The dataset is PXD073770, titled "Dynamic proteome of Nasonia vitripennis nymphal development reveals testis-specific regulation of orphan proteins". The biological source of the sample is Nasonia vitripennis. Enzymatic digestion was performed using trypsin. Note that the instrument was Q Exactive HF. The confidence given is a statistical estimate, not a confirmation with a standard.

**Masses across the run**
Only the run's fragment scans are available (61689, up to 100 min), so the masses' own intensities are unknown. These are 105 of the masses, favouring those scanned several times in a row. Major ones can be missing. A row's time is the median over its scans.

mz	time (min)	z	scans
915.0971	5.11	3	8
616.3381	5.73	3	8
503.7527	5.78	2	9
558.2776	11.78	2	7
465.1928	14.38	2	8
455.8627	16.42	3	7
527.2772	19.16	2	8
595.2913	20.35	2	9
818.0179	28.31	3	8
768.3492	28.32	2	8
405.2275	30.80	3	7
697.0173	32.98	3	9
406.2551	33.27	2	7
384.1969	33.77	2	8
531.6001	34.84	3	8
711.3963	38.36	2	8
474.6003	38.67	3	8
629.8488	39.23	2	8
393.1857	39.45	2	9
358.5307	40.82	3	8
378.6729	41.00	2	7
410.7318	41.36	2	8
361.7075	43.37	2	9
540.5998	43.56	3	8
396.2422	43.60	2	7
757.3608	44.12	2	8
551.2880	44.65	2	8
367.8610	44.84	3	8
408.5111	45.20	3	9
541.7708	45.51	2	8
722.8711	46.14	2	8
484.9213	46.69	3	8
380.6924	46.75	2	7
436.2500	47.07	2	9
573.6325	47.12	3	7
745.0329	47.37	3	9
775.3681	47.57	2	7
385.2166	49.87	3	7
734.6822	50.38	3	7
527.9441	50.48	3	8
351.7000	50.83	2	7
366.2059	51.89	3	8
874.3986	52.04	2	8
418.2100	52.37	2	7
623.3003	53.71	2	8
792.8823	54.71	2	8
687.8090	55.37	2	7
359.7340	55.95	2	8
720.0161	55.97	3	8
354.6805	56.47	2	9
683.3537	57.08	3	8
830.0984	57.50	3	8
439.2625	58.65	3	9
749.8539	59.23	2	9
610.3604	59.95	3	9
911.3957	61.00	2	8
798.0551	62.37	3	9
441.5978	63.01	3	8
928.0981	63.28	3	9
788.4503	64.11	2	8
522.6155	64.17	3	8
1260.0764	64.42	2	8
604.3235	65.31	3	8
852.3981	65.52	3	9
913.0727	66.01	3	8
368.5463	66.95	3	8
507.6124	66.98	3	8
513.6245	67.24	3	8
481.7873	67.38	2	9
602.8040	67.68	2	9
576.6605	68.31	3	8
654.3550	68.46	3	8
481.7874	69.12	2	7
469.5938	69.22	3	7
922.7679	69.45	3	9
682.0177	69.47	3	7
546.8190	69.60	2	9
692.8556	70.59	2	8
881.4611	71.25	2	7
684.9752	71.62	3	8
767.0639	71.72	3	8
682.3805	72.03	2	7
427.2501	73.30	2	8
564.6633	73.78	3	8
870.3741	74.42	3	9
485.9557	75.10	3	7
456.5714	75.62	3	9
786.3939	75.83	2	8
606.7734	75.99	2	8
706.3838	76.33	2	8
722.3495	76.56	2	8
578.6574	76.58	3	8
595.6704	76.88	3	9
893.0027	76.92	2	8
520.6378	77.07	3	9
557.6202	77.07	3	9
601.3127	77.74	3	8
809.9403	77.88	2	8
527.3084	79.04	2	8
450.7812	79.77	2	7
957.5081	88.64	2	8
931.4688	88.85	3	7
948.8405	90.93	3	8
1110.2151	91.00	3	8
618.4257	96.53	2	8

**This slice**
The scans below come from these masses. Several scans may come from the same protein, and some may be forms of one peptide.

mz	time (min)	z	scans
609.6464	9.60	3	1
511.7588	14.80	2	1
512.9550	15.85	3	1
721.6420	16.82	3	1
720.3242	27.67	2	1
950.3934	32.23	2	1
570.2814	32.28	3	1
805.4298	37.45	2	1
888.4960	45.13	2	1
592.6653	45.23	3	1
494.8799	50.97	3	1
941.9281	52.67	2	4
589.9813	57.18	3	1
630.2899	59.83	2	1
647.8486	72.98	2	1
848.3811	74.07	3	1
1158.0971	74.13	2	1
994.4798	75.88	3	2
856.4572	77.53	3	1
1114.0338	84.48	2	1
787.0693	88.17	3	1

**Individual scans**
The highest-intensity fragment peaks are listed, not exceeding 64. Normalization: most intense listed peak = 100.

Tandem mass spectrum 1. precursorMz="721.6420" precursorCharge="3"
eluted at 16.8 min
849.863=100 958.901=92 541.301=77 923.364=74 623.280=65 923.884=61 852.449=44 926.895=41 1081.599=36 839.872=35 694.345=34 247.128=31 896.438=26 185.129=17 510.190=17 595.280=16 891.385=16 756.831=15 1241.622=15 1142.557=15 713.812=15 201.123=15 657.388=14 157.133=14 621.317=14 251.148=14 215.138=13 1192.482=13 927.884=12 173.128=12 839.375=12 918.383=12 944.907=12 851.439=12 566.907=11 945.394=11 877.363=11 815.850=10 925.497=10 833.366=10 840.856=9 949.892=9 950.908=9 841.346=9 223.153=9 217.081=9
Labelled peaks:
247.128 → y2
217.081 → b2
756.831 → b13++
849.863 → b15++
958.901 → b17++
840.856 → b15-H2O++
841.346 → b15-NH3++
949.892 → b17-H2O++
Match: TDTINHKKDNDDDEGM(+15.99)ALD
ID confidence: high, 90%

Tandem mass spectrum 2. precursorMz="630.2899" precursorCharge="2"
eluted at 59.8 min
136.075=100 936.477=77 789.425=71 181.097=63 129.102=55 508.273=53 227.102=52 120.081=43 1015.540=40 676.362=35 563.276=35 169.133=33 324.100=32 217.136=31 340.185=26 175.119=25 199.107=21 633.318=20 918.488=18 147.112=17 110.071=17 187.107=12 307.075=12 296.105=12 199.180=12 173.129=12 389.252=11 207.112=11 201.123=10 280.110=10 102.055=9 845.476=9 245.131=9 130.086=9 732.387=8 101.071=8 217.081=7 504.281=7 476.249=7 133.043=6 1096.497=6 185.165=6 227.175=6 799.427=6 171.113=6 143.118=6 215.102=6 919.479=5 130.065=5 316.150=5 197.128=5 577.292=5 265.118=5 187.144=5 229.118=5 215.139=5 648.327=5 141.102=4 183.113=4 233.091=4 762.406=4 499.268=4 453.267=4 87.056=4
Labelled peaks:
175.119 → y1
389.252 → y3
504.281 → y4
633.318 → y5
732.387 → y6
936.477 → y8
1096.497 → y9
324.100 → b2
296.105 → a2
102.055 → imm. E
120.081 → imm. F
133.043 → imm. C(cam)
136.075 → imm. Y
Match: YC(+57.02)FGVEDTLR
ID confidence: very high, 99%

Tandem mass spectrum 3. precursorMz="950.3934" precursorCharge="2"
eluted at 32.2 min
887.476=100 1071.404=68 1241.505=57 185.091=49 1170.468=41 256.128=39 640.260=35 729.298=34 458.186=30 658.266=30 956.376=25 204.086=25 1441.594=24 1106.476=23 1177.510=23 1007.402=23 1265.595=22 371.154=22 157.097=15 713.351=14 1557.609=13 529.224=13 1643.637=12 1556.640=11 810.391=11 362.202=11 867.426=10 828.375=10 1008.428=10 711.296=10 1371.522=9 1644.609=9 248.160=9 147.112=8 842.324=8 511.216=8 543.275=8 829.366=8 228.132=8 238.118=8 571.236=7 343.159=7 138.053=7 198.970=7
Labelled peaks:
147.112 → y1
248.160 → y2
362.202 → y3
842.324 → y7
956.376 → y8
1071.404 → y9
1170.468 → y10
1241.505 → y11
1441.594 → y13
1643.637 → y15
185.091 → b2
256.128 → b3
343.159 → b4
458.186 → b5
529.224 → b6
658.266 → b7
729.298 → b8
828.375 → b9
1007.402 → y9-CH4SO
1106.476 → y10-CH4SO
1177.510 → y11-CH4SO
238.118 → b3-H2O
511.216 → b6-H2O
640.260 → b7-H2O
711.296 → b8-H2O
157.097 → a2
228.132 → a3
371.154 → internal PASD
571.236 → internal PASDAE
Match: SPASDAEAVDNSDM(+15.99)MNTK via the M+1 peak
ID confidence: low, 55%
Close rivals: SPASDAEAVDNSDMM(+15.99)NTK via the M+1 peak, low, 40%

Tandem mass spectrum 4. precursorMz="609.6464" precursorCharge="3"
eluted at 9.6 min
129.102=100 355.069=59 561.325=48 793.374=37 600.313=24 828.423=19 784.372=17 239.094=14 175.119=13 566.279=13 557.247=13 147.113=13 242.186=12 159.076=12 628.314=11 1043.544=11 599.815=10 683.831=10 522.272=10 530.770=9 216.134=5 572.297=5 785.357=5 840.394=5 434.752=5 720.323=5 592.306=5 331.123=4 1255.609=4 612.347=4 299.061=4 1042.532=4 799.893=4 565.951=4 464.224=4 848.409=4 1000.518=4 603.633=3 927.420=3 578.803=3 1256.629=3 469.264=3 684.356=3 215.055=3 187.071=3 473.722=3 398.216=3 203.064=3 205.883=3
Labelled peaks:
147.113 → y1
398.216 → y3
612.347 → y5
828.423 → y7
1043.544 → y9
522.272 → y9++
1255.609 → y11
628.314 → y11++
793.374 → y14++
242.186 → b2
572.297 → b5
784.372 → b7
129.102 → y1-H2O
683.831 → y12-NH3++
848.409 → y15-H2O++
603.633 → p-H2O+++
331.123 → internal SDQ
Match: LKSDQPDSKTDTINHK
ID confidence: high, 90%

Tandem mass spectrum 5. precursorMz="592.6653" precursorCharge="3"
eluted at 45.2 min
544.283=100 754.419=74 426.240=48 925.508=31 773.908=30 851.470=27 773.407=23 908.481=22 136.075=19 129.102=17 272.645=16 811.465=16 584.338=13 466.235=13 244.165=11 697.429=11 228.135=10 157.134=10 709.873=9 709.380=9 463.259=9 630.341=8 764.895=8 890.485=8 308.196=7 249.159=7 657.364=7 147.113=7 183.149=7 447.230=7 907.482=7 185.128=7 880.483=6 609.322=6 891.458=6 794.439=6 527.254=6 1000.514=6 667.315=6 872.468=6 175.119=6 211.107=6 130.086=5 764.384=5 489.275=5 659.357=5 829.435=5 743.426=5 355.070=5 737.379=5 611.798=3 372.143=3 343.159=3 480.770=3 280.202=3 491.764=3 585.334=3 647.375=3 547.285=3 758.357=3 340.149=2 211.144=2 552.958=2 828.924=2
Labelled peaks:
175.119 → y1
447.230 → y4
544.283 → y5
272.645 → y5++
657.364 → y6
754.419 → y7
851.470 → y8
426.240 → y8++
584.338 → b5
697.429 → b6
811.465 → b7
925.508 → b8
463.259 → b8++
527.254 → y5-NH3
794.439 → b7-NH3
908.481 → b8-NH3
183.149 → internal PI-CO
211.144 → internal PI
228.135 → internal IN
308.196 → internal PPI
343.159 → internal NEV
Match: KINEVLNNPPIPGSQR
ID confidence: very high, 99%

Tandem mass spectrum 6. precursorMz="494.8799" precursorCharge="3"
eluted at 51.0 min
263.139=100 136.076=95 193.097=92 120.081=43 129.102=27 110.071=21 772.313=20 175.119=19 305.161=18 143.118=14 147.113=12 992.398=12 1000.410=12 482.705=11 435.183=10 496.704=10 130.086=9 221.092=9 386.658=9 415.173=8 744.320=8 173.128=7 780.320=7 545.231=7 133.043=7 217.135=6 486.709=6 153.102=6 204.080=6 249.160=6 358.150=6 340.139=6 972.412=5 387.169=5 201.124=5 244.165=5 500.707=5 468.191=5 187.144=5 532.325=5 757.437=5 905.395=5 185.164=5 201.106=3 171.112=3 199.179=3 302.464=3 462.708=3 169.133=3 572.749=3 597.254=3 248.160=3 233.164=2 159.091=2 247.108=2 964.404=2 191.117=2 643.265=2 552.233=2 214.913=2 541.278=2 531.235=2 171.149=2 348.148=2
Labelled peaks: none
Match: unknown

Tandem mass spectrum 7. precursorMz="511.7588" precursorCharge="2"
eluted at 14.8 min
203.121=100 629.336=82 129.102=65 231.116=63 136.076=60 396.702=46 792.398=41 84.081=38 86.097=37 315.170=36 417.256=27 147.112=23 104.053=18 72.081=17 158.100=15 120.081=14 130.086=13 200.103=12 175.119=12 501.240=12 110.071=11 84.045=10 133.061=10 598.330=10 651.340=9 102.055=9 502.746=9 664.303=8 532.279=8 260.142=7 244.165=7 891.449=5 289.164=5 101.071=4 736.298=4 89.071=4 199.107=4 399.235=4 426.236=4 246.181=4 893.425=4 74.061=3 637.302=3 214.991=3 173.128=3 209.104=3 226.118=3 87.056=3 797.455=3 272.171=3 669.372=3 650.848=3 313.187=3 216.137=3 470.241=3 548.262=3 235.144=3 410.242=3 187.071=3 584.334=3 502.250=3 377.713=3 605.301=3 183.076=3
Labelled peaks:
147.112 → y1
417.256 → y3
532.279 → y4
629.336 → y5
315.170 → y5++
792.398 → y6
396.702 → y6++
231.116 → b2
129.102 → y1-H2O
130.086 → y1-NH3
203.121 → a2
502.746 → p-H2O++
72.081 → imm. V
84.081 → imm. K-NH3
87.056 → imm. N
104.053 → imm. M
136.076 → imm. Y
Match: MVYPDNRK
ID confidence: very high, 99%

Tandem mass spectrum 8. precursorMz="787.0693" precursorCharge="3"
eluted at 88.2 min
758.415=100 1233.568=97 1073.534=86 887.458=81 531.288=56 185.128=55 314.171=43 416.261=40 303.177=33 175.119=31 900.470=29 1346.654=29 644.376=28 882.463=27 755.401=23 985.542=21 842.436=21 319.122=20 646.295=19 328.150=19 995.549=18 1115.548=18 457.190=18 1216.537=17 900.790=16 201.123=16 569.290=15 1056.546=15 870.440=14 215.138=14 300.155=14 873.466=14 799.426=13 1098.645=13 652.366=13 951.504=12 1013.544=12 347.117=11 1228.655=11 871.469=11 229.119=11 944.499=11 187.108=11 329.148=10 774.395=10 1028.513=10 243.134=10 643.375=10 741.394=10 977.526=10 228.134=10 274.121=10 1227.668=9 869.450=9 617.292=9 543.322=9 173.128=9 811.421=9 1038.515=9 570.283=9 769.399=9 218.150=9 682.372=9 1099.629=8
Labelled peaks:
175.119 → y1
303.177 → y2
416.261 → y3
531.288 → y4
644.376 → y5
758.415 → y6
887.458 → y7
1073.534 → y8
1233.568 → y9
617.292 → y9++
1346.654 → y10
185.128 → b2
314.171 → b3
799.426 → b8
900.470 → b9
1013.544 → b10
741.394 → y6-NH3
869.450 → y7-H2O
870.440 → y7-NH3
1216.537 → y9-NH3
652.366 → b7-H2O
882.463 → b9-H2O
995.549 → b10-H2O
187.108 → internal SV
201.123 → internal VE-CO
215.138 → internal TL
228.134 → internal NL
229.119 → internal VE
243.134 → internal LE
274.121 → internal IC(+57.02)
300.155 → internal ELG
319.122 → internal C(+57.02)W-CO
347.117 → internal C(+57.02)W
Match: ALELGSVETLIC(+57.02)WENLDIQR
ID confidence: very high, 99%

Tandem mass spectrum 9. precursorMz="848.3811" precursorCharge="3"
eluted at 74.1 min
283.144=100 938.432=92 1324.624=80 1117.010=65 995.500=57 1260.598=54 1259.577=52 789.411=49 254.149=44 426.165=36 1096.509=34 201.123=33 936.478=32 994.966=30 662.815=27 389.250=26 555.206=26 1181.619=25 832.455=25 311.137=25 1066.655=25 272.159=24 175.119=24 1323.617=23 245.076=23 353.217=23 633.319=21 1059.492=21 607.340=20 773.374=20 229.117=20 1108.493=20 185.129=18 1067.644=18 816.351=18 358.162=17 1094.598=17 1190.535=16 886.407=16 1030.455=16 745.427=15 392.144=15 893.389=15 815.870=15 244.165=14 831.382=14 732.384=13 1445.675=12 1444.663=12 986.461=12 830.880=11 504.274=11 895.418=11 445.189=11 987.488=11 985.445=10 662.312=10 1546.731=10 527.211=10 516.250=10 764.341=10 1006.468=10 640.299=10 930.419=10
Against scan 2, this peptide measures about 1283.56 Da heavier. Shared peaks include that scan's y1, y3, y4, y5, y6, y8 and y9.
Labelled peaks:
175.119 → y1
389.250 → y3
504.274 → y4
633.319 → y5
732.384 → y6
789.411 → y7
936.478 → y8
1096.509 → y9
1259.577 → y10
1444.663 → y12
773.374 → y13++
830.880 → y14++
938.432 → y16++
994.966 → y17++
1059.492 → y18++
1117.010 → y19++
1190.535 → y20++
311.137 → b2
426.165 → b3
555.206 → b4
886.407 → y15-NH3++
986.461 → y17-NH3++
1108.493 → y19-NH3++
283.144 → a2
527.211 → a4
201.123 → internal IS
245.076 → internal DE
358.162 → internal DEI
392.144 → internal FDE
831.382 → y14++ iso1
1445.675 → y12 iso1
Match: YFDEISQDTGKYC(+57.02)FGVEDTLR
ID confidence: very high, 99%
Probably co-isolated: DITDASVYSPYQLPK, 2+, precursor 848.93. Ions: b2 229.117, y2 244.165, b4 445.189, y6 745.427, y7 832.455, y10 1181.619

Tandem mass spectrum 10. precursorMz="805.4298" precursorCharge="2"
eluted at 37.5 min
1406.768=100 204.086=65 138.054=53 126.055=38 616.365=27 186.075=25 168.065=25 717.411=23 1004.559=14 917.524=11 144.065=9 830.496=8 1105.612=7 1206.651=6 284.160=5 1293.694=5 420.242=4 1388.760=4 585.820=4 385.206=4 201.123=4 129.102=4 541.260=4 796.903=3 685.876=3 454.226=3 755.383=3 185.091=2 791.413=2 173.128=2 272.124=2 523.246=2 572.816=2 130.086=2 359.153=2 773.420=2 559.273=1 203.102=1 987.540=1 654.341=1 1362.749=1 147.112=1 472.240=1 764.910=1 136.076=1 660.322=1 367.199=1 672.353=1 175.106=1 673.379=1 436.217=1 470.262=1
Labelled peaks:
147.112 → y1
420.242 → y4
616.365 → y6
717.411 → y7
830.496 → y8
917.524 → y9
1004.559 → y10
1105.612 → y11
1206.651 → y12
1293.694 → y13
201.123 → b2
791.413 → b8
987.540 → b10
129.102 → y1-H2O
130.086 → y1-NH3
284.160 → b3-H2O
385.206 → b4-H2O
472.240 → b5-H2O
559.273 → b6-H2O
672.353 → b7-H2O
173.128 → a2
138.054 → oxonium HexNAc fragment
144.065 → oxonium HexNAc fragment
168.065 → oxonium HexNAc-2H2O
186.075 → oxonium HexNAc-H2O
204.086 → oxonium HexNAc
1406.768 → Y0
175.106 → internal TT-CO
185.091 → internal TT-H2O
203.102 → internal TT
470.262 → internal PVTTA
Match: ISTTSSITPVTTAK + O-linked sugar of composition HexNAc1 (+203.079 Da) (site open)
ID confidence: high, 90%

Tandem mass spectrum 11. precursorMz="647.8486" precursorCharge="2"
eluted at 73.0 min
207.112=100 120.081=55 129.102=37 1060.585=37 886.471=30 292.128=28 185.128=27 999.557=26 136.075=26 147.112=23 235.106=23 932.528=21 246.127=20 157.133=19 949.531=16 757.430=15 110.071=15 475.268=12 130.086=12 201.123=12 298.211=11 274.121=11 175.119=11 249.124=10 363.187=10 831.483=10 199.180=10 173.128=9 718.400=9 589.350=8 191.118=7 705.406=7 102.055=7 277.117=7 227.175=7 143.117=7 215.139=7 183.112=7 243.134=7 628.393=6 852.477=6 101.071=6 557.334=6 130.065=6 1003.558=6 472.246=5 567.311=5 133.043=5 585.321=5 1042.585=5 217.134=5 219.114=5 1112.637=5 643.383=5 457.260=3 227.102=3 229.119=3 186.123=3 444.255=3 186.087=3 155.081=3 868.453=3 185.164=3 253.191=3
Labelled peaks:
147.112 → y1
363.187 → y3
589.350 → y5
718.400 → y6
831.483 → y7
932.528 → y8
1003.558 → y9
1060.585 → y10
235.106 → b2
292.128 → b3
129.102 → y1-H2O
130.086 → y1-NH3
1042.585 → y10-H2O
274.121 → b3-H2O
207.112 → a2
199.180 → internal II-CO
215.139 → internal TL
227.175 → internal II
243.134 → internal LE
102.055 → imm. E
120.081 → imm. F
Match: SFGATLEIITDK
ID confidence: very high, 99%

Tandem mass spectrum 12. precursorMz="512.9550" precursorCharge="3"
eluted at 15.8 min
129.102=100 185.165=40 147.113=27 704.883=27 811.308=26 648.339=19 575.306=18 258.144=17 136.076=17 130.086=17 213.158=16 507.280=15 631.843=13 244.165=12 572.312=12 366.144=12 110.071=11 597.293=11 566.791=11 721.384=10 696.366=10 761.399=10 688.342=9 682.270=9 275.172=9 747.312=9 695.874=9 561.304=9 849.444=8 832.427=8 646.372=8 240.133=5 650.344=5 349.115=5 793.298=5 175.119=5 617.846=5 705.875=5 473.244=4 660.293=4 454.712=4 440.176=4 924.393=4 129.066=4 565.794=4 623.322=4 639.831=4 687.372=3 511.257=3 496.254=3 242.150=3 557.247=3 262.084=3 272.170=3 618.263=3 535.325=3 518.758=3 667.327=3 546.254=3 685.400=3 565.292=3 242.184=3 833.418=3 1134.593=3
Labelled peaks:
147.113 → y1
275.172 → y2
648.339 → y10++
704.883 → y11++
242.184 → b2
518.758 → b8++
575.306 → b9++
631.843 → b10++
695.874 → b11++
129.102 → y1-H2O
130.086 → y1-NH3
258.144 → y2-NH3
639.831 → y10-NH3++
696.366 → y11-NH3++
566.791 → b9-NH3++
623.322 → b10-NH3++
687.372 → b11-NH3++
507.280 → p-NH3+++
110.071 → imm. H
Match: KLEEERHNLIQK
ID confidence: very high, 99%
Probably co-isolated: KSSDQNLDEIKEK, 3+, precursor 511.93. Ions: b5 546.254, y5 646.372, b6 660.293, y6 761.399

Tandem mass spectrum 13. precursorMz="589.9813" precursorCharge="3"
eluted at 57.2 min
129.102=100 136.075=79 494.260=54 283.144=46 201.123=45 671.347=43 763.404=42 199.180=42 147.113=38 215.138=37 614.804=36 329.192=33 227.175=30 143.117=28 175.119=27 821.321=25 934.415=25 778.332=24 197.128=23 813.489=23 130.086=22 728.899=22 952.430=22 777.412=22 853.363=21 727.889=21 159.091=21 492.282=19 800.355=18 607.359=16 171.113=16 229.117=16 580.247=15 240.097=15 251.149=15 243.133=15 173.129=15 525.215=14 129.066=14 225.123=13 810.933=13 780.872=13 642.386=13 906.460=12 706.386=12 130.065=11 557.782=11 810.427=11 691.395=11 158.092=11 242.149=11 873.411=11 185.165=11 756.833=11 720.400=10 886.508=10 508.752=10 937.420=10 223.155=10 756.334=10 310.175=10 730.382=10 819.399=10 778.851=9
Labelled peaks:
175.119 → y1
329.192 → y3
557.782 → y10++
614.804 → y11++
671.347 → y12++
727.889 → y13++
763.404 → y14++
243.133 → b2
158.092 → y1-NH3
225.123 → b2-H2O
215.138 → a2
Match: ELALLNGTLRENDGPR
ID confidence: high, 90%

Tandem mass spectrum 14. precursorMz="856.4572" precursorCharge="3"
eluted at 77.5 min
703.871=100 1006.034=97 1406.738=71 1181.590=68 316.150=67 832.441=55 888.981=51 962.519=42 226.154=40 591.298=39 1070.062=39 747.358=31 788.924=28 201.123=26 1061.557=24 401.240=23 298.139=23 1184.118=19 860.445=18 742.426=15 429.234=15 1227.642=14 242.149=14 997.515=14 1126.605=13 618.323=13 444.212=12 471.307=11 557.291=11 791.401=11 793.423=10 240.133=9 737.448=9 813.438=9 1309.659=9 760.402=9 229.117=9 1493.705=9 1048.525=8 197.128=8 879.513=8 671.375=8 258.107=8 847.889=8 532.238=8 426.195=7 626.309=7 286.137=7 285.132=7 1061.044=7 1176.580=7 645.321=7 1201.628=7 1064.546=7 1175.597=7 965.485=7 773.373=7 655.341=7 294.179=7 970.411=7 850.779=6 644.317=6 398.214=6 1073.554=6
Labelled peaks:
618.323 → y5
747.358 → y6
860.445 → y7
997.515 → y8
1181.590 → y10
591.298 → y10++
655.341 → y11++
1406.738 → y12
703.871 → y12++
788.924 → y14++
832.441 → y15++
888.981 → y16++
962.519 → y17++
1006.034 → y18++
1070.062 → y19++
1126.605 → y20++
1184.118 → y21++
1227.642 → y22++
201.123 → b2
316.150 → b3
429.234 → b4
557.291 → b5
644.317 → b6
791.401 → b7
1048.525 → b10
1061.557 → y19-NH3++
1175.597 → y21-NH3++
298.139 → b3-H2O
626.309 → b6-H2O
773.373 → b7-H2O
401.240 → a4
850.779 → p-NH3+++
226.154 → internal PK
229.117 → internal DL
242.149 → internal LQ
444.212 → internal SDLQ
Match: LSDLQSFLSGIPKPSHIESEVQR
ID confidence: very high, 99%

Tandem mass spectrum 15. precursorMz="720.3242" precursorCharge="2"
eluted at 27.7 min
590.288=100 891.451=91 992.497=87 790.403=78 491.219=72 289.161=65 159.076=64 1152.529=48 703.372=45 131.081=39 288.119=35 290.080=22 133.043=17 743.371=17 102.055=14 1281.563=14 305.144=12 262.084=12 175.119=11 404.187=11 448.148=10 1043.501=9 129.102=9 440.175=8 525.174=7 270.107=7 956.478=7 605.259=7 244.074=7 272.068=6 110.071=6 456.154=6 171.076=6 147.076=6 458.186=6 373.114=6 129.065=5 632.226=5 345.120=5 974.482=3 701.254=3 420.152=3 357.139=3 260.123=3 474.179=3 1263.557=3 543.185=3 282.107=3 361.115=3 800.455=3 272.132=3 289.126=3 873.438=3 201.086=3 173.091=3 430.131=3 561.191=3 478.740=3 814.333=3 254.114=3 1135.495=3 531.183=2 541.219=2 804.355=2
Labelled peaks:
175.119 → y1
289.161 → y2
404.187 → y3
491.219 → y4
590.288 → y5
703.372 → y6
790.403 → y7
891.451 → y8
992.497 → y9
1152.529 → y10
1281.563 → y11
159.076 → b2
288.119 → b3
448.148 → b4
272.132 → y2-NH3
873.438 → y8-H2O
974.482 → y9-H2O
1135.495 → y10-NH3
1263.557 → y11-H2O
270.107 → b3-H2O
531.183 → b5-H2O
632.226 → b6-H2O
131.081 → a2
260.123 → a3
420.152 → a4
173.091 → internal AE-CO
201.086 → internal AE
244.074 → internal C(+57.02)T-H2O
262.084 → internal C(+57.02)T
272.068 → internal EC(+57.02)-H2O
290.080 → internal EC(+57.02)
361.115 → internal AEC(+57.02)
102.055 → imm. E
133.043 → imm. C(cam)
Match: SAEC(+57.02)TTSIVSDNR
ID confidence: very high, 99%

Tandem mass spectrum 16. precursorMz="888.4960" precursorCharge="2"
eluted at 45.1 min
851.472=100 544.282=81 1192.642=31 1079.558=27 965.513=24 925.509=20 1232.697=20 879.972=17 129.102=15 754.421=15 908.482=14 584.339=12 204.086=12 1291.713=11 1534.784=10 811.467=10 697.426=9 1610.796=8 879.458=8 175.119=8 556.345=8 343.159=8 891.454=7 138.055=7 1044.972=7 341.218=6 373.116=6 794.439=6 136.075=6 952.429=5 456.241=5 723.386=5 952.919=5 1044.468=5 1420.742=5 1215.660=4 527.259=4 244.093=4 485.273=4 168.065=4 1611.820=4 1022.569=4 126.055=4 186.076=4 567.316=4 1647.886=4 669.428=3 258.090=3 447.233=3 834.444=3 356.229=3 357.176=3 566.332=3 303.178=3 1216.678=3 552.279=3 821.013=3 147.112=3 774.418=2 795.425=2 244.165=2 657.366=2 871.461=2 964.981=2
Same neutral mass as scan 5, at another charge and at about the same time. Shared peaks include scan 5's b7, b8, y1, y4, y5, y6, y7 and y8.
Labelled peaks:
175.119 → y1
303.178 → y2
447.233 → y4
544.282 → y5
657.366 → y6
754.421 → y7
851.472 → y8
965.513 → y9
1079.558 → y10
1192.642 → y11
1291.713 → y12
1420.742 → y13
1534.784 → y14
1647.886 → y15
356.229 → b3
485.273 → b4
584.339 → b5
697.426 → b6
811.467 → b7
925.509 → b8
1022.569 → b9
1232.697 → b11
527.259 → y5-NH3
834.444 → y8-NH3
566.332 → b5-H2O
567.316 → b5-NH3
794.439 → b7-NH3
908.482 → b8-NH3
556.345 → a5
669.428 → a6
879.972 → p-NH3++
244.093 → internal NE
343.159 → internal NEV
357.176 → internal INE
456.241 → internal INEV
Match: KINEVLNNPPIPGSQR
ID confidence: very high, 99%

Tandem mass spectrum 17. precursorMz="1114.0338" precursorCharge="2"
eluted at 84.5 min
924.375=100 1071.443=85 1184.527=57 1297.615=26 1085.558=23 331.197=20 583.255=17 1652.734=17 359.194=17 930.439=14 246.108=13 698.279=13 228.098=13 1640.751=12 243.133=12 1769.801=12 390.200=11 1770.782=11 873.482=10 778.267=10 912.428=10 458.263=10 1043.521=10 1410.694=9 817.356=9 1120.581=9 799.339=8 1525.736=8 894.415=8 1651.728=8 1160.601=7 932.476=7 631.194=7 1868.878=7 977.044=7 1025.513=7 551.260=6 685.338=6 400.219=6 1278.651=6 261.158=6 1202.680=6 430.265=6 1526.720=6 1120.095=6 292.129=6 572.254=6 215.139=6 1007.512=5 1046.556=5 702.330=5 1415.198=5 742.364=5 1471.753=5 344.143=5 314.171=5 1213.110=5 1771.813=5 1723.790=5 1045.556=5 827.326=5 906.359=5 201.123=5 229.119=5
Labelled peaks:
583.255 → y4
698.279 → y5
827.326 → y6
924.375 → y7
1071.443 → y8
1184.527 → y9
1297.615 → y10
1410.694 → y11
1525.736 → y12
1640.751 → y13
1769.801 → y14
1868.878 → y15
246.108 → b3
359.194 → b4
458.263 → b5
702.330 → b7
817.356 → b8
930.439 → b9
1043.521 → b10
906.359 → y7-H2O
228.098 → b3-H2O
799.339 → b8-H2O
912.428 → b9-H2O
1025.513 → b10-H2O
331.197 → a4
430.265 → a5
201.123 → internal VE-CO
229.119 → internal VE
261.158 → internal IF
344.143 → internal VED
778.267 → internal PEDC(+57.02)EF
Match: STGIVEDDLIIFPEDC(+57.02)EFK
ID confidence: high, 90%

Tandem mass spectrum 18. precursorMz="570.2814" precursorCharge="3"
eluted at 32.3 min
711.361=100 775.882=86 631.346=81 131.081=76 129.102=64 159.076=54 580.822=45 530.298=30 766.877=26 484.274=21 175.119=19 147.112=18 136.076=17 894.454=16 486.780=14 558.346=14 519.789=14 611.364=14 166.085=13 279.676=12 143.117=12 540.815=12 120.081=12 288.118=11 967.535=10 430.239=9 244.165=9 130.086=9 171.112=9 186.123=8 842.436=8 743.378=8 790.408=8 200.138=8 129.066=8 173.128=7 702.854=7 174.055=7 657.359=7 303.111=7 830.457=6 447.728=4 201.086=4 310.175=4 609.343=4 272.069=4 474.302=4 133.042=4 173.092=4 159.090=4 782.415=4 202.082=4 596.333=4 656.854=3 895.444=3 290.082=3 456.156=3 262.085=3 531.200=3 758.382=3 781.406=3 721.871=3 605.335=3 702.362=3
Against scan 15, this peptide measures about 269.19 Da heavier. Recurring here: scan 15's b2, b3 and y1. Moved by the same mass: that scan's y2 to 558.346 (y4 here).
Labelled peaks:
175.119 → y1
558.346 → y4
279.676 → y4++
430.239 → y7++
486.780 → y8++
530.298 → y9++
580.822 → y10++
631.346 → y11++
711.361 → y12++
775.882 → y13++
159.076 → b2
288.118 → b3
743.378 → y6-NH3
702.362 → y12-H2O++
702.854 → y12-NH3++
766.877 → y13-H2O++
131.081 → a2
173.092 → internal AE-CO
201.086 → internal AE
262.085 → internal C(+57.02)T
272.069 → internal EC(+57.02)-H2O
290.082 → internal EC(+57.02)
133.042 → imm. C(cam)
Match: SAEC(+57.02)TTSIVSDNRIR
ID confidence: very high, 99%

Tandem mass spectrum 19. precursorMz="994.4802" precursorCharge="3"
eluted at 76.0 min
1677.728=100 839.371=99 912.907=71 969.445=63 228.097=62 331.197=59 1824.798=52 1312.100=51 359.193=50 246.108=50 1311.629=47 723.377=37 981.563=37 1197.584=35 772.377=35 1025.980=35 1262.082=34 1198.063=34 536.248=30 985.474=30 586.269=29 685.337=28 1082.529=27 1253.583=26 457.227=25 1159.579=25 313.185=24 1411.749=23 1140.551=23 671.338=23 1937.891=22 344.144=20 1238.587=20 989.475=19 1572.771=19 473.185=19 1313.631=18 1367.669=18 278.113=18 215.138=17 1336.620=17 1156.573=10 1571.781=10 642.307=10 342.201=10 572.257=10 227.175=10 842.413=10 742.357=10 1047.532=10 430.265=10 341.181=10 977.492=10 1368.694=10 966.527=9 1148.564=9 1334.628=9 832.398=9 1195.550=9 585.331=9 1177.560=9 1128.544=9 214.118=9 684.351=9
Labelled peaks:
536.248 → y4
772.377 → y6
1047.532 → y8
1336.620 → y10
1677.728 → y13
839.371 → y13++
1824.798 → y14
912.907 → y14++
1937.891 → y15
969.445 → y15++
1025.980 → y16++
1082.529 → y17++
1262.082 → y20++
1311.629 → y21++
246.108 → b3
359.193 → b4
228.097 → b3-H2O
341.181 → b4-H2O
331.197 → a4
227.175 → internal LI
342.201 → internal IVE
344.144 → internal VED
457.227 → internal IVED
473.185 → internal EDDL
Match: STGIVEDDLIIFPEDC(+57.02)EFKHVTQC(+57.02)K via the M+1 peak
ID confidence: very high, 99%

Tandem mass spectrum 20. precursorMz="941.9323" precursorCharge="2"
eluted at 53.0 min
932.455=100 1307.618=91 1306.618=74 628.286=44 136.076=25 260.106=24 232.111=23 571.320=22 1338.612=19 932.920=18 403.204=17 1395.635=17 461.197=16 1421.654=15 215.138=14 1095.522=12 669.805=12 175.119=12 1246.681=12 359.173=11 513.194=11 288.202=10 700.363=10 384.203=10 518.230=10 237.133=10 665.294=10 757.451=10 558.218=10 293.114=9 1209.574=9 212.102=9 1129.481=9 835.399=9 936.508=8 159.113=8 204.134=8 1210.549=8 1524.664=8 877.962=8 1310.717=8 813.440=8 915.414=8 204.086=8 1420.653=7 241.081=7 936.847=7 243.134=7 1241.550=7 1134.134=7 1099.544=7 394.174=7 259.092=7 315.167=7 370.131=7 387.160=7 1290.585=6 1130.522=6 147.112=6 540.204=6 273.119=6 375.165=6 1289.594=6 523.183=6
Labelled peaks:
175.119 → y1
403.204 → y3
518.230 → y4
665.294 → y5
835.399 → y7
932.455 → y8
1095.522 → y9
1209.574 → y10
1306.618 → y11
1420.653 → y12
461.197 → b5
915.414 → y8-NH3
1289.594 → y11-NH3
558.218 → b6-NH3
273.119 → internal SNA
375.165 → internal PNY
387.160 → internal SNAN
136.076 → imm. Y
1307.618 → y11 iso1
1421.654 → y12 iso1
Match: STSNANPNYPGLFDNNR via the M+2 peak
ID confidence: high, 95%

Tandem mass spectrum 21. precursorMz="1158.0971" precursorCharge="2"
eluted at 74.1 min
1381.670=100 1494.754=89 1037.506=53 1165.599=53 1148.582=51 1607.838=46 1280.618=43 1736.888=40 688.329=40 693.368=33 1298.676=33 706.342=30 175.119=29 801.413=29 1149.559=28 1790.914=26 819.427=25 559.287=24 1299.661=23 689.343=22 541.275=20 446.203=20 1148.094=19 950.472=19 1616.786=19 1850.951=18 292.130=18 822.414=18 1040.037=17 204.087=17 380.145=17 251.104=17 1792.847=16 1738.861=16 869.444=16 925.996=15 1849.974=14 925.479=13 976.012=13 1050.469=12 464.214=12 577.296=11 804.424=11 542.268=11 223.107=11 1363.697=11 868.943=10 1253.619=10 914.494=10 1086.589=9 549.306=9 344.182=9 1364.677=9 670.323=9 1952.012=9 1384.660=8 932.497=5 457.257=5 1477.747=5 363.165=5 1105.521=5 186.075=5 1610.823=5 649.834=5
Labelled peaks:
175.119 → y1
549.306 → y4
693.368 → y6
822.414 → y7
950.472 → y8
1037.506 → y9
1165.599 → y10
1280.618 → y11
1381.670 → y12
1494.754 → y13
1607.838 → y14
804.424 → y14++
1736.888 → y15
868.943 → y15++
1849.974 → y16
925.479 → y16++
976.012 → y17++
1040.037 → y19++
292.130 → b3
363.165 → b4
464.214 → b5
577.296 → b6
706.342 → b7
819.427 → b8
932.497 → b9
1148.582 → b11
1363.697 → b13
1477.747 → y13-NH3
446.203 → b5-H2O
559.287 → b6-H2O
688.329 → b7-H2O
801.413 → b8-H2O
914.494 → b9-H2O
1148.094 → p-H2O++
344.182 → internal TLE
869.444 → y15++ iso1
Match: SFGATLEIITDKSQEGSQFVR via the M+2 peak
ID confidence: very high, 99%

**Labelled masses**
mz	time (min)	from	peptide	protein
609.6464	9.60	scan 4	LKSDQPDSKTDTINHK	Proteasomal ubiquitin receptor ADRM1 homolog (A0A7M7QEB7)
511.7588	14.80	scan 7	MVYPDNRK	Proteasomal ubiquitin receptor ADRM1 homolog (A0A7M7QEB7)
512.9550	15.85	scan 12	KLEEERHNLIQK	Branchpoint-bridging protein (A0A7M7QAY1)
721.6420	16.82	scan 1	TDTINHKKDNDDDEGM(+15.99)ALD	Proteasomal ubiquitin receptor ADRM1 homolog (A0A7M7QEB7)
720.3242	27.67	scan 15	SAEC(+57.02)TTSIVSDNR	Proteasomal ubiquitin receptor ADRM1 homolog (A0A7M7QEB7)
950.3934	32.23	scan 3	SPASDAEAVDNSDM(+15.99)MNTK via the M+1 peak (site uncertain)	Proteasomal ubiquitin receptor ADRM1 homolog (A0A7M7QEB7)
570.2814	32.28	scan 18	SAEC(+57.02)TTSIVSDNRIR	Proteasomal ubiquitin receptor ADRM1 homolog (A0A7M7QEB7)
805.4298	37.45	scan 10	ISTTSSITPVTTAK + O-linked sugar of composition HexNAc1 (+203.079 Da) (site open)	Proteasomal ubiquitin receptor ADRM1 homolog (A0A7M7QEB7)
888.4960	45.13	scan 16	KINEVLNNPPIPGSQR	Proteasomal ubiquitin receptor ADRM1 homolog (A0A7M7QEB7)
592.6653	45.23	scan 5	KINEVLNNPPIPGSQR	Proteasomal ubiquitin receptor ADRM1 homolog (A0A7M7QEB7)
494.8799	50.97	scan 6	unassigned	-
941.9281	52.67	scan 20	STSNANPNYPGLFDNNR via the M+2 peak	Branchpoint-bridging protein (A0A7M7QAY1)
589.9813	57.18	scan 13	ELALLNGTLRENDGPR	Branchpoint-bridging protein (A0A7M7QAY1)
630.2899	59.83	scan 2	YC(+57.02)FGVEDTLR	Eukaryotic peptide chain release factor subunit 1 (A0A7M7H6Y0)
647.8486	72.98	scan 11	SFGATLEIITDK	Eukaryotic peptide chain release factor subunit 1 (A0A7M7H6Y0)
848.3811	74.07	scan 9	YFDEISQDTGKYC(+57.02)FGVEDTLR	Eukaryotic peptide chain release factor subunit 1 (A0A7M7H6Y0)
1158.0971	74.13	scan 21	SFGATLEIITDKSQEGSQFVR via the M+2 peak	Eukaryotic peptide chain release factor subunit 1 (A0A7M7H6Y0)
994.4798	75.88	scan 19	STGIVEDDLIIFPEDC(+57.02)EFKHVTQC(+57.02)K via the M+1 peak	Proteasomal ubiquitin receptor ADRM1 homolog (A0A7M7QEB7)
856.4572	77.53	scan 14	LSDLQSFLSGIPKPSHIESEVQR	Proteasomal ubiquitin receptor ADRM1 homolog (A0A7M7QEB7)
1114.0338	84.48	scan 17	STGIVEDDLIIFPEDC(+57.02)EFK	Proteasomal ubiquitin receptor ADRM1 homolog (A0A7M7QEB7)
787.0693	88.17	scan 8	ALELGSVETLIC(+57.02)WENLDIQR	Eukaryotic peptide chain release factor subunit 1 (A0A7M7H6Y0)

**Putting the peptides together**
- Scans 1, 3, 4, 5, 7, 10, 14, 15, 16, 17, 18 and 19: 11 peptides of Proteasomal ubiquitin receptor ADRM1 homolog (A0A7M7QEB7). These scans cover residues 33-40, 61-85, 119-134, 186-199, 238-275, 371-388 and 398-425 of its 425 residues.
- Scans 2, 8, 9, 11 and 21: 5 peptides of Eukaryotic peptide chain release factor subunit 1 (100118208, A0A7M7H6Y0). These scans cover residues 290-330 and 384-404 of its 437 residues.
- Scans 12, 13 and 20: 3 peptides of Branchpoint-bridging protein (A0A7M7QAY1). These scans cover residues 161-172, 303-318 and 409-425 of its 700 residues.